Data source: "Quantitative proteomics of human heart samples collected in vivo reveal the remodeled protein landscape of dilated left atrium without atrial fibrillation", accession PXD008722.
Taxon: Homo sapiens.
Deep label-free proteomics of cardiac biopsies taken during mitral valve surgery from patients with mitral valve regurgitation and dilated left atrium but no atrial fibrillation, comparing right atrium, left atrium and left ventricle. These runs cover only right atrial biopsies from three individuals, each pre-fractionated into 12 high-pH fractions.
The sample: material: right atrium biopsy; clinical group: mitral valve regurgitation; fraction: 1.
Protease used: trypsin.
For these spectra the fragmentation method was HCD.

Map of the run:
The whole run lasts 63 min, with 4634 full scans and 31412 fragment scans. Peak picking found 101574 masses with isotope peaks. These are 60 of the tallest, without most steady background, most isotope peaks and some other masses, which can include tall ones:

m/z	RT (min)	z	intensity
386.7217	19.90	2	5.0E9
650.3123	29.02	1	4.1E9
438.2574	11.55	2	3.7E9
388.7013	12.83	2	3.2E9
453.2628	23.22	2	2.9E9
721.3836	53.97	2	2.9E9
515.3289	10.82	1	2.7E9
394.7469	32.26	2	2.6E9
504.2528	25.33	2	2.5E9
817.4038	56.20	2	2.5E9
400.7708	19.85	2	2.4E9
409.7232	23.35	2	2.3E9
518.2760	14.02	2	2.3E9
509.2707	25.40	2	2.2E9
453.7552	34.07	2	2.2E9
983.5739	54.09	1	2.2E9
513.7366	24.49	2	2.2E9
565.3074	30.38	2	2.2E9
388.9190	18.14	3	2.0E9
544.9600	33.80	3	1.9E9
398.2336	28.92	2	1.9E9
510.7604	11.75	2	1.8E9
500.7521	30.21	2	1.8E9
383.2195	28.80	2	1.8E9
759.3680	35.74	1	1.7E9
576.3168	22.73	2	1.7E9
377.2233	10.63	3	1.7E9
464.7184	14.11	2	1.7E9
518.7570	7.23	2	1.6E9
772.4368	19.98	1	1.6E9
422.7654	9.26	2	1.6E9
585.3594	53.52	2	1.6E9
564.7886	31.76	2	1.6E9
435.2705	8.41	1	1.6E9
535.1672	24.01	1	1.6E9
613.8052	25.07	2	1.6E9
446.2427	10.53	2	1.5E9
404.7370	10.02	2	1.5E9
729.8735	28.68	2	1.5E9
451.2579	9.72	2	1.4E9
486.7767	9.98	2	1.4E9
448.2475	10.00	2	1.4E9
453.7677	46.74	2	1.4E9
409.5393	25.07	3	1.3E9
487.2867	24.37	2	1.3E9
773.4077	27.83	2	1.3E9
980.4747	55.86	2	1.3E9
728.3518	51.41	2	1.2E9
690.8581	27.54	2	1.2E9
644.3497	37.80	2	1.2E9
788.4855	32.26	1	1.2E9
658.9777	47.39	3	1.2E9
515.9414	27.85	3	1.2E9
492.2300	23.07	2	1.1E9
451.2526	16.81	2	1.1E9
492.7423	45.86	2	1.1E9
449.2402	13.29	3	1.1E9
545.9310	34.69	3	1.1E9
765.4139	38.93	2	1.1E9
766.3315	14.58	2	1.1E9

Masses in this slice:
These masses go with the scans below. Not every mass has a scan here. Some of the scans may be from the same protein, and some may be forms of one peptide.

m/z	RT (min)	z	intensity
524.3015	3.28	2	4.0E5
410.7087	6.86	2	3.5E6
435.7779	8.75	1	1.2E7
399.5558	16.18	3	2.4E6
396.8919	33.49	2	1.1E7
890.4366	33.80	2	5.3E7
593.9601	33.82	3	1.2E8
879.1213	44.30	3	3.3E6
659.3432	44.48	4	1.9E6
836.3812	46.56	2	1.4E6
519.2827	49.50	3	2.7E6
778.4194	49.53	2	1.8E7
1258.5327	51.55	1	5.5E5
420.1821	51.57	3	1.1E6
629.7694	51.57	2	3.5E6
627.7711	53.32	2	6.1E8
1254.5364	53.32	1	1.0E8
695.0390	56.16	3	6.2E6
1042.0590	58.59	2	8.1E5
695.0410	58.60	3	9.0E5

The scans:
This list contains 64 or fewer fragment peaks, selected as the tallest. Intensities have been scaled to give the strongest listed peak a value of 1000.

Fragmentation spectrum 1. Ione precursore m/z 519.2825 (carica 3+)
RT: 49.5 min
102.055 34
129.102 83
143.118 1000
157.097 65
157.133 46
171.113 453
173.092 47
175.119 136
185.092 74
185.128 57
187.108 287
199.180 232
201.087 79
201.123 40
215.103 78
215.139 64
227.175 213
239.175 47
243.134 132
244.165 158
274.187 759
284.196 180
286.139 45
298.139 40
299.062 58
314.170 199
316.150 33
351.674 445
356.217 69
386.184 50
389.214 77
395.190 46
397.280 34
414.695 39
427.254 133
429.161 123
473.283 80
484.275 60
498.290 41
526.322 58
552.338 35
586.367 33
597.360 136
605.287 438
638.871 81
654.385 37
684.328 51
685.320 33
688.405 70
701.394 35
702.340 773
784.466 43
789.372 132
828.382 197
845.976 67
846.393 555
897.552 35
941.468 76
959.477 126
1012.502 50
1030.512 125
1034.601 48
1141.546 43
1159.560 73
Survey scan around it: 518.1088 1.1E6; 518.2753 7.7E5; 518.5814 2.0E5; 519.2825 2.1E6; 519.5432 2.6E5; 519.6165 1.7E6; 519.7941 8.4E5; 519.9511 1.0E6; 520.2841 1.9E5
Ranked matches:
- AVLLEALGSPSEDVR: confident
Protein: Cullin-associated NEDD8-dissociated protein 2 (CAND2, O75155)
Peak annotations: 102.055 -> E immonium | 143.118 -> a2 | 157.097 -> int SP-CO | 157.133 -> int AL-CO | 171.113 -> b2 | 173.092 -> int EA-CO | 175.119 -> y1 | 185.092 -> int SP | 185.128 -> int AL | 187.108 -> int DV-CO | 199.180 -> int LL-CO | 201.087 -> int EA | 215.103 -> int DV | 215.139 -> int LE-CO | 227.175 -> int LL | 243.134 -> int LE | 274.187 -> y2 | 284.196 -> b3 | 314.170 -> int LEA | 351.674 -> y6^2 | 356.217 -> int LLE | 386.184 -> y7-H2O^2 | 389.214 -> y3 | 395.190 -> y7^2 | 397.280 -> b4 | 414.695 -> y8-H2O^2 | 427.254 -> int LLEA | 429.161 -> int PSED | 526.322 -> b5 | 597.360 -> b6 | 605.287 -> y5 | 684.328 -> y6-H2O | 685.320 -> y6-NH3 | 702.340 -> y6 | 789.372 -> y7 | 828.382 -> y8-H2O | 846.393 -> y8 | 941.468 -> y9-H2O | 959.477 -> y9 | 1012.502 -> y10-H2O | 1030.512 -> y10 | 1141.546 -> y11-H2O | 1159.560 -> y11

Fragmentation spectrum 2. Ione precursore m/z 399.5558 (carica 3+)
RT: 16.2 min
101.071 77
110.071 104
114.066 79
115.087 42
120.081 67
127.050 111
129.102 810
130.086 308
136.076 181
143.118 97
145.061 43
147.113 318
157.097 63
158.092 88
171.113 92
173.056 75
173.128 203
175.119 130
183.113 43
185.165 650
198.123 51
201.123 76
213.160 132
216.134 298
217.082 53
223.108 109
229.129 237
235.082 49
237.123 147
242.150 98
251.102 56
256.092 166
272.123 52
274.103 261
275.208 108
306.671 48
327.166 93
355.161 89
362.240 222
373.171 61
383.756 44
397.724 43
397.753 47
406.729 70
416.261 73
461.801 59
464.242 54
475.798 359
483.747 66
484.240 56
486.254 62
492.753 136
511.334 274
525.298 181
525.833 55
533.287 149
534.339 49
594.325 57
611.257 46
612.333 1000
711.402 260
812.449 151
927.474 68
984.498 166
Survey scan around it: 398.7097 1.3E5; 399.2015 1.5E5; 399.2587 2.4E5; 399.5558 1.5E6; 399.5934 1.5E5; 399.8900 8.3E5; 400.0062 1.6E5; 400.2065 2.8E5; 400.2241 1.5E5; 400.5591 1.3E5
Ranked matches:
- LVGDTVSYSKK: confident
Protein: Sodium-dependent phosphate transporter 2 (SLC20A2, Q08357)
Peak annotations: 129.102 -> y1-H2O | 130.086 -> y1-NH3 | 136.076 -> Y immonium | 145.061 -> int GD-CO | 147.113 -> y1 | 157.097 -> int VG | 173.056 -> int GD | 173.128 -> int TV-CO | 183.113 -> int TV-H2O | 185.165 -> a2 | 198.123 -> int SK-H2O | 201.123 -> int TV | 213.160 -> b2 | 216.134 -> int SK | 217.082 -> int DT | 223.108 -> int SY-CO | 251.102 -> int SY | 256.092 -> int GDT-H2O | 272.123 -> int VGD | 274.103 -> int GDT | 275.208 -> y2 | 306.671 -> y5^2 | 362.240 -> y3 | 373.171 -> int VGDT | 397.724 -> y7-H2O^2 | 406.729 -> y7^2 | 464.242 -> y8^2 | 483.747 -> y9-H2O^2 | 484.240 -> y9-NH3^2 | 486.254 -> b5 | 492.753 -> y9^2 | 525.298 -> y4 | 533.287 -> y10-H2O^2 | 594.325 -> y5-H2O | 612.333 -> y5 | 711.402 -> y6 | 812.449 -> y7 | 927.474 -> y8 | 984.498 -> y9

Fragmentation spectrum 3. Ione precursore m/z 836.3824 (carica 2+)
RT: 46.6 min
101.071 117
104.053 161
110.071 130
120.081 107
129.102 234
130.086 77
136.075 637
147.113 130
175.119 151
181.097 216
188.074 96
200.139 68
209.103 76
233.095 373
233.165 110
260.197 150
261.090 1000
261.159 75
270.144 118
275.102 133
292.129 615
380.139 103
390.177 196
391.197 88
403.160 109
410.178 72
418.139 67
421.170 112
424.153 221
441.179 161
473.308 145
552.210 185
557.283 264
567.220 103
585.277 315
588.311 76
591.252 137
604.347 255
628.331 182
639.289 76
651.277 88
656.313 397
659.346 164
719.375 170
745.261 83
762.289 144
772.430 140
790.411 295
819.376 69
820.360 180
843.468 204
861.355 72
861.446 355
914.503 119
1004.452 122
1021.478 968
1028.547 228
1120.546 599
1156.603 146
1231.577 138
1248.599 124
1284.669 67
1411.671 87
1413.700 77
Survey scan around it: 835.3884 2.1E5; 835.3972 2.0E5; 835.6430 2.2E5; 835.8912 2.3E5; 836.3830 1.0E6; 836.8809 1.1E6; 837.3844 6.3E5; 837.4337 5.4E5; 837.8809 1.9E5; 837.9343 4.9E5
Ranked matches:
- MEYQVC[Carbamidomethyl]AADMNVLK: confident
Protein: Threonine synthase-like 1 (THNSL1, Q8IYQ7)
Peak annotations: 101.071 -> Q immonium | 104.053 -> M immonium | 129.102 -> y1-H2O | 130.086 -> y1-NH3 | 136.075 -> Y immonium | 147.113 -> y1 | 233.095 -> a2 | 260.197 -> y2 | 261.090 -> b2 | 292.129 -> int YQ | 391.197 -> int YQV | 403.160 -> int EYQ-H2O | 418.139 -> int C[Carbamidomethyl]AAD | 421.170 -> int EYQ | 424.153 -> b3 | 473.308 -> y4 | 552.210 -> b4 | 604.347 -> y5 | 651.277 -> b5 | 719.375 -> y6 | 790.411 -> y7 | 861.446 -> y8 | 1004.452 -> y9-NH3 | 1021.478 -> y9 | 1120.546 -> y10 | 1231.577 -> y11-NH3 | 1248.599 -> y11 | 1411.671 -> y12

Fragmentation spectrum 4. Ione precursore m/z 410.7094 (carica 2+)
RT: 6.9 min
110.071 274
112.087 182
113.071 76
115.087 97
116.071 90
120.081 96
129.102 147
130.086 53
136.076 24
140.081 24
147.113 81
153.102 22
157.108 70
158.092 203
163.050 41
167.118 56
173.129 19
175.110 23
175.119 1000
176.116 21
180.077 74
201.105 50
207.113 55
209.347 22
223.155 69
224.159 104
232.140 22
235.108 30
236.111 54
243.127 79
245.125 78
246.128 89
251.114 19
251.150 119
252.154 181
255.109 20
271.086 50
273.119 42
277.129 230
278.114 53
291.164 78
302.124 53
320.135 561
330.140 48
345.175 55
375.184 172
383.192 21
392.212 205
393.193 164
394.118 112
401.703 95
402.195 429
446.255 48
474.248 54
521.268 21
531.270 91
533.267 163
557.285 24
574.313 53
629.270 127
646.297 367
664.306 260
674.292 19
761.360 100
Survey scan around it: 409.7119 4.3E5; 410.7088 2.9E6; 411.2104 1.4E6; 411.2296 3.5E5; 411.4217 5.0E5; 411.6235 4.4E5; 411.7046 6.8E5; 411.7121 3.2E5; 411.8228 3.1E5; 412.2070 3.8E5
Ranked matches:
- RMSVGDR: confident
Protein: Tensin-1 (TNS1, Q9HBL0)
Peak annotations: 112.087 -> R-NH3 immonium | 157.108 -> y1-H2O | 158.092 -> y1-NH3 | 175.119 -> y1 | 273.119 -> y2-NH3 | 330.140 -> y3-NH3 | 375.184 -> b3 | 401.703 -> precursor-H2O^2 | 402.195 -> precursor-NH3^2 | 446.255 -> a4 | 474.248 -> b4 | 531.270 -> b5 | 533.267 -> y5 | 629.270 -> b6-NH3 | 646.297 -> b6 | 664.306 -> y6

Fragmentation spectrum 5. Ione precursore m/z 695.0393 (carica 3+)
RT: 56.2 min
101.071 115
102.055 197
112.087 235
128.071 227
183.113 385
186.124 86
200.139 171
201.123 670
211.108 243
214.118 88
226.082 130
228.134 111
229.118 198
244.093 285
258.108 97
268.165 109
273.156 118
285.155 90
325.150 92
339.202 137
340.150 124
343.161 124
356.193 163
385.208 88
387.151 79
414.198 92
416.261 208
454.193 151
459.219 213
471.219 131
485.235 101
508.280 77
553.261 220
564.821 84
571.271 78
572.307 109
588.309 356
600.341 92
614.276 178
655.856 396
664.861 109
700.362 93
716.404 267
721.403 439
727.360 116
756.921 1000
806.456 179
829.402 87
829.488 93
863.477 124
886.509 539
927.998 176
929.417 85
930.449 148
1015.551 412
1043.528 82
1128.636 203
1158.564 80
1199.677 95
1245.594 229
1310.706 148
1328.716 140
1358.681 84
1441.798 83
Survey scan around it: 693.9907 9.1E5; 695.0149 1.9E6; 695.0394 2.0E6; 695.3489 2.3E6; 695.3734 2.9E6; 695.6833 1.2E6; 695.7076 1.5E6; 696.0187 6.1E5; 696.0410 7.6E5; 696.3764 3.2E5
Ranked matches:
- EVENVAIT[Formyl]ALEGLKGDLAGR: probable
Protein: Creatine kinase S-type, mitochondrial (CKMT2, P17540)
Peak annotations: 102.055 -> a1 | 112.087 -> R-NH3 immonium | 186.124 -> int KG | 201.123 -> a2 | 211.108 -> b2-H2O | 214.118 -> int NV | 226.082 -> int EN-H2O | 229.118 -> b2 | 244.093 -> int EN | 285.155 -> int NVA | 325.150 -> int VEN-H2O | 340.150 -> b3-H2O | 343.161 -> int VEN | 385.208 -> int AIT[Formyl]A | 414.198 -> int ENVA | 416.261 -> y4 | 454.193 -> b4-H2O | 508.280 -> y10^2 | 553.261 -> b5-H2O | 564.821 -> y11^2 | 571.271 -> b5 | 588.309 -> y6 | 600.341 -> y12^2 | 655.856 -> y13-H2O^2 | 664.861 -> y13^2 | 716.404 -> y7 | 721.403 -> y14^2 | 756.921 -> y15^2 | 806.456 -> y16^2 | 829.488 -> y8 | 863.477 -> y17^2 | 886.509 -> y9 | 927.998 -> y18^2 | 1015.551 -> y10 | 1128.636 -> y11 | 1199.677 -> y12 | 1310.706 -> y13-H2O | 1328.716 -> y13 | 1441.798 -> y14

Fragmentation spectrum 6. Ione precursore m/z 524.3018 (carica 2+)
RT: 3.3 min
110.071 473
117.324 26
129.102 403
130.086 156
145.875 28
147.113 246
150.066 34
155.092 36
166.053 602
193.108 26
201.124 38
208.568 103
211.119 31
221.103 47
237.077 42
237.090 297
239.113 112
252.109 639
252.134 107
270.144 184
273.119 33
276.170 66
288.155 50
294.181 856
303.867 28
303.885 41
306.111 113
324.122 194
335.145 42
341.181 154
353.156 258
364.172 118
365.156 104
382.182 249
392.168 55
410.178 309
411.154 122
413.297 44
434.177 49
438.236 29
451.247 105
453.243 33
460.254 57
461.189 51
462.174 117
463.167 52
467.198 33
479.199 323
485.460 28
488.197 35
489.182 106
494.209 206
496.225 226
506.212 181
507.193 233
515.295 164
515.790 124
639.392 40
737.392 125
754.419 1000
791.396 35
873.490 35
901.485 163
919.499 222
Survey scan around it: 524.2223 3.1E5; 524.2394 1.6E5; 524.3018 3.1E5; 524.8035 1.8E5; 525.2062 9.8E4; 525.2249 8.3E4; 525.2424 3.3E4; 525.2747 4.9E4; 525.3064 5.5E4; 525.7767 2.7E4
Ranked matches:
- KKRPEDFK: confident
Protein: 3-phosphoinositide-dependent protein kinase 1 (PDPK1, O15530) (or a close relative)
Peak annotations: 129.102 -> y1-H2O | 130.086 -> y1-NH3 | 147.113 -> y1 | 276.170 -> y2-H2O | 294.181 -> y2 | 413.297 -> b3 | 451.247 -> b7^2 | 460.254 -> y7^2 | 515.295 -> precursor-H2O^2 | 515.790 -> precursor-NH3^2 | 639.392 -> b5 | 737.392 -> b6-NH3 | 754.419 -> b6 | 791.396 -> y6 | 873.490 -> a7 | 901.485 -> b7 | 919.499 -> y7

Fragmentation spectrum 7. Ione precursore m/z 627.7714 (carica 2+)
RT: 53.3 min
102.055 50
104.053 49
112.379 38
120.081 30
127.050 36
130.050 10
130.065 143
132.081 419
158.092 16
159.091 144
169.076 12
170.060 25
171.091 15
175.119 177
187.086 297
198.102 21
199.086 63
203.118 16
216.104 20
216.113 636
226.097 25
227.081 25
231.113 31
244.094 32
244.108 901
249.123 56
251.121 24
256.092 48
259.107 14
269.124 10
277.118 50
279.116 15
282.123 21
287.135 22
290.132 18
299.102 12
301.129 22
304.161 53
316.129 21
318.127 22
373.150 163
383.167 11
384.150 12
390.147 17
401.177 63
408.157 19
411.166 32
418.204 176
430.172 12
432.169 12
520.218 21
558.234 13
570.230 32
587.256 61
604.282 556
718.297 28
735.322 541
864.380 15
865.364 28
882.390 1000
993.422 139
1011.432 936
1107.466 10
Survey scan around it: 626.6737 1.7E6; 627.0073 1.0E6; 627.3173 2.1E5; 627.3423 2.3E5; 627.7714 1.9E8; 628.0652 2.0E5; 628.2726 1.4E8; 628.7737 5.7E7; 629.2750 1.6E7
Ranked matches:
- GWEFMWNER: confident
Protein: Creatine kinase S-type, mitochondrial (CKMT2, P17540) (or a close relative)
Peak annotations: 102.055 -> E immonium | 104.053 -> M immonium | 120.081 -> F immonium | 158.092 -> y1-NH3 | 159.091 -> W immonium | 175.119 -> y1 | 216.113 -> a2 | 226.097 -> b2-H2O | 244.094 -> int NE | 244.108 -> b2 | 249.123 -> int EF-CO | 251.121 -> int FM-CO | 259.107 -> int EF-H2O | 277.118 -> int EF | 279.116 -> int FM | 287.135 -> y2-NH3 | 290.132 -> int MW-CO | 301.129 -> int WN | 304.161 -> y2 | 316.129 -> int WE | 318.127 -> int MW | 373.150 -> b3 | 390.147 -> int EFM-H2O | 401.177 -> y3-NH3 | 408.157 -> int EFM | 418.204 -> y3 | 430.172 -> int WNE | 432.169 -> int MWN | 520.218 -> b4 | 587.256 -> y4-NH3 | 604.282 -> y4 | 718.297 -> y5-NH3 | 735.322 -> y5 | 864.380 -> y6-H2O | 865.364 -> y6-NH3 | 882.390 -> y6 | 993.422 -> y7-H2O | 1011.432 -> y7

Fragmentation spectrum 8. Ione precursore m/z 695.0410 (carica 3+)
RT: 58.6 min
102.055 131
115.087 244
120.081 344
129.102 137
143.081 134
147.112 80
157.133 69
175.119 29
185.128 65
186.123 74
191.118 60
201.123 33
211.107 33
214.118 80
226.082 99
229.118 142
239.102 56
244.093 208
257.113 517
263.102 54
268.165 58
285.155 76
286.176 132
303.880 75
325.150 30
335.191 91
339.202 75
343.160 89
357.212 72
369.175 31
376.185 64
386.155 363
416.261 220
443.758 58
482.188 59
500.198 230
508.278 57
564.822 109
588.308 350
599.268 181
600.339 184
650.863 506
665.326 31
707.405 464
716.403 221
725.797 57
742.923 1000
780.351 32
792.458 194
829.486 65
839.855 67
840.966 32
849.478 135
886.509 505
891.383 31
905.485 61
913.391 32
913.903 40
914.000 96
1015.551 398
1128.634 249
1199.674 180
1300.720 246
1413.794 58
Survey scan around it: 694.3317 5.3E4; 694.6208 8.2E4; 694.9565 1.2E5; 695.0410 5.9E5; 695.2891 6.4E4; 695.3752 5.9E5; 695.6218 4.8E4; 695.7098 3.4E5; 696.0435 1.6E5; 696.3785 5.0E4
The same precursor as scan 5, but 2 min later. A modification may sit on another residue here, which would move the fragments between the two sites. Recurring here: scan 5's y8, y9, y10, y10^2, y11, y11^2, y12 and y12^2.
Ranked matches:
- [Formyl]-EVENVAITALEGLKGDLAGR: probable
Protein: Creatine kinase S-type, mitochondrial (CKMT2, P17540)
Peak annotations: 102.055 -> E immonium | 157.133 -> int AI-CO | 175.119 -> y1 | 185.128 -> int AI | 186.123 -> int KG | 214.118 -> int NV | 226.082 -> int EN-H2O | 229.118 -> a2 | 239.102 -> b2-H2O | 244.093 -> int EN | 257.113 -> b2 | 268.165 -> int AIT-H2O | 285.155 -> int NVA | 286.176 -> int AIT | 325.150 -> int VEN-H2O | 343.160 -> int VEN | 357.212 -> int AITA | 386.155 -> b3 | 416.261 -> y4 | 443.758 -> y9^2 | 482.188 -> b4-H2O | 500.198 -> b4 | 508.278 -> y10^2 | 564.822 -> y11^2 | 588.308 -> y6 | 599.268 -> b5 | 600.339 -> y12^2 | 650.863 -> y13^2 | 707.405 -> y14^2 | 716.403 -> y7 | 742.923 -> y15^2 | 792.458 -> y16^2 | 829.486 -> y8 | 840.966 -> y17-NH3^2 | 849.478 -> y17^2 | 886.509 -> y9 | 905.485 -> y18-NH3^2 | 914.000 -> y18^2 | 1015.551 -> y10 | 1128.634 -> y11 | 1199.674 -> y12 | 1300.720 -> y13 | 1413.794 -> y14

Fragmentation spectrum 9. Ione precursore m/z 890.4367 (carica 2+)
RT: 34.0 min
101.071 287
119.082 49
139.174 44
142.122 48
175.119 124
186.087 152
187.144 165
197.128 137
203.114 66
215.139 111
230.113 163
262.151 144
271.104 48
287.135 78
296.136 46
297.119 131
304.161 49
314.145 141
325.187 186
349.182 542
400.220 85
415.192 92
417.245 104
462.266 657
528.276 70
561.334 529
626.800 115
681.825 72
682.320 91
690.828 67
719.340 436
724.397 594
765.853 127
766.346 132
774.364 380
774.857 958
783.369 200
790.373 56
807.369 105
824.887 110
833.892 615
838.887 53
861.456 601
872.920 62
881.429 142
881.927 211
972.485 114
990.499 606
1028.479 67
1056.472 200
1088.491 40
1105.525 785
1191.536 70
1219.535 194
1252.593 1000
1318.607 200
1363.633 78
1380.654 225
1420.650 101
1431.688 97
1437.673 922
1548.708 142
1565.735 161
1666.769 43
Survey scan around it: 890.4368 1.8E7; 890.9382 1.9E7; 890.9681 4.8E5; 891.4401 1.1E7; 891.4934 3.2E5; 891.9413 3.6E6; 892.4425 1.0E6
Ranked matches:
- ITQGQFDEHYVLSSR: confident
Protein: Creatine kinase S-type, mitochondrial (CKMT2, P17540)
Peak annotations: 101.071 -> Q immonium | 175.119 -> y1 | 186.087 -> int QG | 187.144 -> a2 | 197.128 -> b2-H2O | 215.139 -> b2 | 230.113 -> int TQ | 262.151 -> y2 | 287.135 -> int TQG | 314.145 -> int QGQ | 325.187 -> b3-H2O | 349.182 -> y3 | 400.220 -> b4 | 415.192 -> int TQGQ | 462.266 -> y4 | 528.276 -> b5 | 561.334 -> y5 | 626.800 -> y10^2 | 681.825 -> y11-H2O^2 | 682.320 -> y11-NH3^2 | 690.828 -> y11^2 | 719.340 -> y12^2 | 724.397 -> y6 | 774.364 -> y13-H2O^2 | 774.857 -> y13-NH3^2 | 783.369 -> y13^2 | 790.373 -> b7 | 824.887 -> y14-H2O^2 | 833.892 -> y14^2 | 861.456 -> y7 | 881.429 -> precursor-H2O^2 | 881.927 -> precursor-NH3^2 | 972.485 -> y8-H2O | 990.499 -> y8 | 1028.479 -> a9 | 1056.472 -> b9 | 1088.491 -> y9-NH3 | 1105.525 -> y9 | 1191.536 -> a10 | 1219.535 -> b10 | 1252.593 -> y10 | 1318.607 -> b11 | 1363.633 -> y11-NH3 | 1380.654 -> y11 | 1420.650 -> y12-NH3 | 1431.688 -> b12 | 1437.673 -> y12 | 1548.708 -> y13-NH3 | 1565.735 -> y13 | 1666.769 -> y14

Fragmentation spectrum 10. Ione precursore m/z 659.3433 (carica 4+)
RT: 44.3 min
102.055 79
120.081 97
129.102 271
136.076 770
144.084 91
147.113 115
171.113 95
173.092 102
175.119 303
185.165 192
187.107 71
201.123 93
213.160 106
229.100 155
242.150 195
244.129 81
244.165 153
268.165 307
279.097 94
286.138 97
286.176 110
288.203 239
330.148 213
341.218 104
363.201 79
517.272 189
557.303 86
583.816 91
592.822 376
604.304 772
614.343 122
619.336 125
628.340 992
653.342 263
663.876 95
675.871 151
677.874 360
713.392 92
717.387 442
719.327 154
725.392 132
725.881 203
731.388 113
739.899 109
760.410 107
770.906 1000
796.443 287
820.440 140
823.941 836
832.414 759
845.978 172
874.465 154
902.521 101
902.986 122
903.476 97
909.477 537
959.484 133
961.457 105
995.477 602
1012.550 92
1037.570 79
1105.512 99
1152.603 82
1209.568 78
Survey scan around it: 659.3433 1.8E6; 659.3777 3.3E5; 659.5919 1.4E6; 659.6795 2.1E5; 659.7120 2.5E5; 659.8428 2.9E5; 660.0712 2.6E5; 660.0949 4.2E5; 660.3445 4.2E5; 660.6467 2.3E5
Ranked matches:
- LQKRGTGGVDTAAVADVYDISNIDR: confident
Protein: Creatine kinase S-type, mitochondrial (CKMT2, P17540)
Peak annotations: 136.076 -> Y immonium | 171.113 -> int AV | 173.092 -> int TA | 175.119 -> y1 | 201.123 -> int IS | 242.150 -> b2 | 244.129 -> int TAA | 279.097 -> int YD | 286.138 -> int VAD | 517.272 -> y4 | 557.303 -> b11^2 | 583.816 -> b12-H2O^2 | 592.822 -> b12^2 | 604.304 -> y5 | 619.336 -> b13-H2O^2 | 628.340 -> b13^2 | 677.874 -> b14^2 | 713.392 -> b15^2 | 717.387 -> y6 | 770.906 -> b16^2 | 820.440 -> b17^2 | 832.414 -> y7 | 959.484 -> b19^2 | 995.477 -> y8 | 1012.550 -> b10 | 1209.568 -> y10

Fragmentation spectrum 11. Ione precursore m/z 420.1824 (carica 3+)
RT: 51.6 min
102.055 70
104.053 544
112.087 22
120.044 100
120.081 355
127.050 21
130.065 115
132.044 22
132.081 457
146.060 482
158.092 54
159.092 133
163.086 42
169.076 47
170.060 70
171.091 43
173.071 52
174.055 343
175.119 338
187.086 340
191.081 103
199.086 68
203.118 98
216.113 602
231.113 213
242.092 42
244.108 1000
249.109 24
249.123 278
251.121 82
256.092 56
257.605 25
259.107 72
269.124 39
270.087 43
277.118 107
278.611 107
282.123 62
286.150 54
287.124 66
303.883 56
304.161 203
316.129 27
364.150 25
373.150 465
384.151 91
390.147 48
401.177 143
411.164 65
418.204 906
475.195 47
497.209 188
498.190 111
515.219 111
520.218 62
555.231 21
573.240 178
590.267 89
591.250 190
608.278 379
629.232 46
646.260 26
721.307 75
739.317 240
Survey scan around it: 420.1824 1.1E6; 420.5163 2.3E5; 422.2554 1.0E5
Relative to scan 7, the neutral mass is about 4.00 Da heavier. The peaks in common include scan 7's b2, b3, b4, y1, y2 and y3. Shifted by that mass: that scan's y4 to 608.278, y5 to 739.317.
Ranked matches:
- GWEFMW[Trp->Kynurenin]NER: probable
Protein: Creatine kinase S-type, mitochondrial (CKMT2, P17540) (or a close relative)
Peak annotations: 102.055 -> E immonium | 104.053 -> M immonium | 112.087 -> R-NH3 immonium | 120.081 -> F immonium | 158.092 -> y1-NH3 | 159.092 -> W immonium | 175.119 -> y1 | 216.113 -> a2 | 244.108 -> b2 | 249.123 -> int EF-CO | 259.107 -> int EF-H2O | 277.118 -> int EF | 286.150 -> y2-H2O | 304.161 -> y2 | 316.129 -> int WE | 373.150 -> b3 | 401.177 -> y3-NH3 | 418.204 -> y3 | 520.218 -> b4 | 590.267 -> y4-H2O | 591.250 -> y4-NH3 | 608.278 -> y4 | 721.307 -> y5-H2O | 739.317 -> y5

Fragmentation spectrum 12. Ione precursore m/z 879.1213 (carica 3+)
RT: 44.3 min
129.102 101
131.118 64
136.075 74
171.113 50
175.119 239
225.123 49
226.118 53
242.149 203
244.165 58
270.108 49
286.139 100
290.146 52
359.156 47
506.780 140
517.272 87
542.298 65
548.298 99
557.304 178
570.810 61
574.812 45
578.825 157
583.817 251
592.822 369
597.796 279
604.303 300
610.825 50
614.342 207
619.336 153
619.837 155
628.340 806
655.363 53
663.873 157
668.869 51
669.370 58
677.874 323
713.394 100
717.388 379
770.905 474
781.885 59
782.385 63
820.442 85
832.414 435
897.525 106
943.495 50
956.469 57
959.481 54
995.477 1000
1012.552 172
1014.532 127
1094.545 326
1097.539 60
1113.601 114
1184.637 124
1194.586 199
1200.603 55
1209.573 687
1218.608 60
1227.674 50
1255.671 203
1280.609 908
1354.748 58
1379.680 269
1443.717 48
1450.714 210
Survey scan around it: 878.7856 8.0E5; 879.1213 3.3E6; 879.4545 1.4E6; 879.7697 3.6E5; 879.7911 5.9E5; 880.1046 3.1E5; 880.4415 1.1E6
Ranked matches:
- LQKRGTGGVDTAAVADVYDISNIDR picked at isotope +1: confident
Protein: Creatine kinase S-type, mitochondrial (CKMT2, P17540)
Peak annotations: 136.075 -> Y immonium | 171.113 -> int AV | 175.119 -> y1 | 225.123 -> b2-NH3 | 242.149 -> b2 | 286.139 -> int VAD | 290.146 -> y2 | 359.156 -> int DTAA | 506.780 -> b10^2 | 517.272 -> y4 | 548.298 -> b11-H2O^2 | 557.304 -> b11^2 | 583.817 -> b12-H2O^2 | 592.822 -> b12^2 | 604.303 -> y5 | 619.336 -> b13-H2O^2 | 619.837 -> b13-H2O^2 isotope | 628.340 -> b13^2 | 668.869 -> b14-H2O^2 | 669.370 -> b14-H2O^2 isotope | 677.874 -> b14^2 | 713.394 -> b15^2 | 717.388 -> y6 | 770.905 -> b16^2 | 820.442 -> b17^2 | 832.414 -> y7 | 897.525 -> b9 | 959.481 -> b19^2 | 995.477 -> y8 | 1012.552 -> b10 | 1094.545 -> y9 | 1113.601 -> b11 | 1184.637 -> b12 | 1209.573 -> y10 | 1227.674 -> a13 | 1255.671 -> b13 | 1280.609 -> y11 | 1354.748 -> b14 | 1379.680 -> y12 | 1450.714 -> y13

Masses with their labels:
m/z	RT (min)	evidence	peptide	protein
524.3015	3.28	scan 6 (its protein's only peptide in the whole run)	KKRPEDFK	PDPK1 (or a close relative) (rests on one peptide)
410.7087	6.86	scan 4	RMSVGDR	TNS1
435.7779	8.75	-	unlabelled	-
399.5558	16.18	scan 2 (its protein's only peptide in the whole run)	LVGDTVSYSKK	SLC20A2 (rests on one peptide)
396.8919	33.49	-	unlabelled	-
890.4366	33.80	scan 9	ITQGQFDEHYVLSSR	CKMT2
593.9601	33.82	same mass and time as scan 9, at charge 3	ITQGQFDEHYVLSSR	CKMT2
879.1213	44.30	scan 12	LQKRGTGGVDTAAVADVYDISNIDR picked at isotope +1	CKMT2
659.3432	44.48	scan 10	LQKRGTGGVDTAAVADVYDISNIDR	CKMT2
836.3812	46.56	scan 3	MEYQVC[Carbamidomethyl]AADMNVLK	THNSL1
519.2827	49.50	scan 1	AVLLEALGSPSEDVR	CAND2
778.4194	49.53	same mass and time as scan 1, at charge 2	AVLLEALGSPSEDVR	CAND2
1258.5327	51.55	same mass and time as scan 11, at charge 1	GWEFMW[Trp->Kynurenin]NER	CKMT2 (or a close relative)
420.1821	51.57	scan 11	GWEFMW[Trp->Kynurenin]NER	CKMT2 (or a close relative)
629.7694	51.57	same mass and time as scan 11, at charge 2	GWEFMW[Trp->Kynurenin]NER	CKMT2 (or a close relative)
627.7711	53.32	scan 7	GWEFMWNER	CKMT2 (or a close relative)
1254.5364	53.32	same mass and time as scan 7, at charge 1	GWEFMWNER	CKMT2 (or a close relative)
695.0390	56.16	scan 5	EVENVAIT[Formyl]ALEGLKGDLAGR	CKMT2
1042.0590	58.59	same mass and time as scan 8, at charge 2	[Formyl]-EVENVAITALEGLKGDLAGR	CKMT2
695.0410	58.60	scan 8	[Formyl]-EVENVAITALEGLKGDLAGR	CKMT2

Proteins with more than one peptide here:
- Scans 5, 7, 8, 9, 10, 11 and 12: 4 peptides of Creatine kinase S-type, mitochondrial (CKMT2, P17540). These scans cover residues 150-164, 187-206, 302-310 and 351-375 of its 419 residues. 1 of the peptides could also come from a close relative.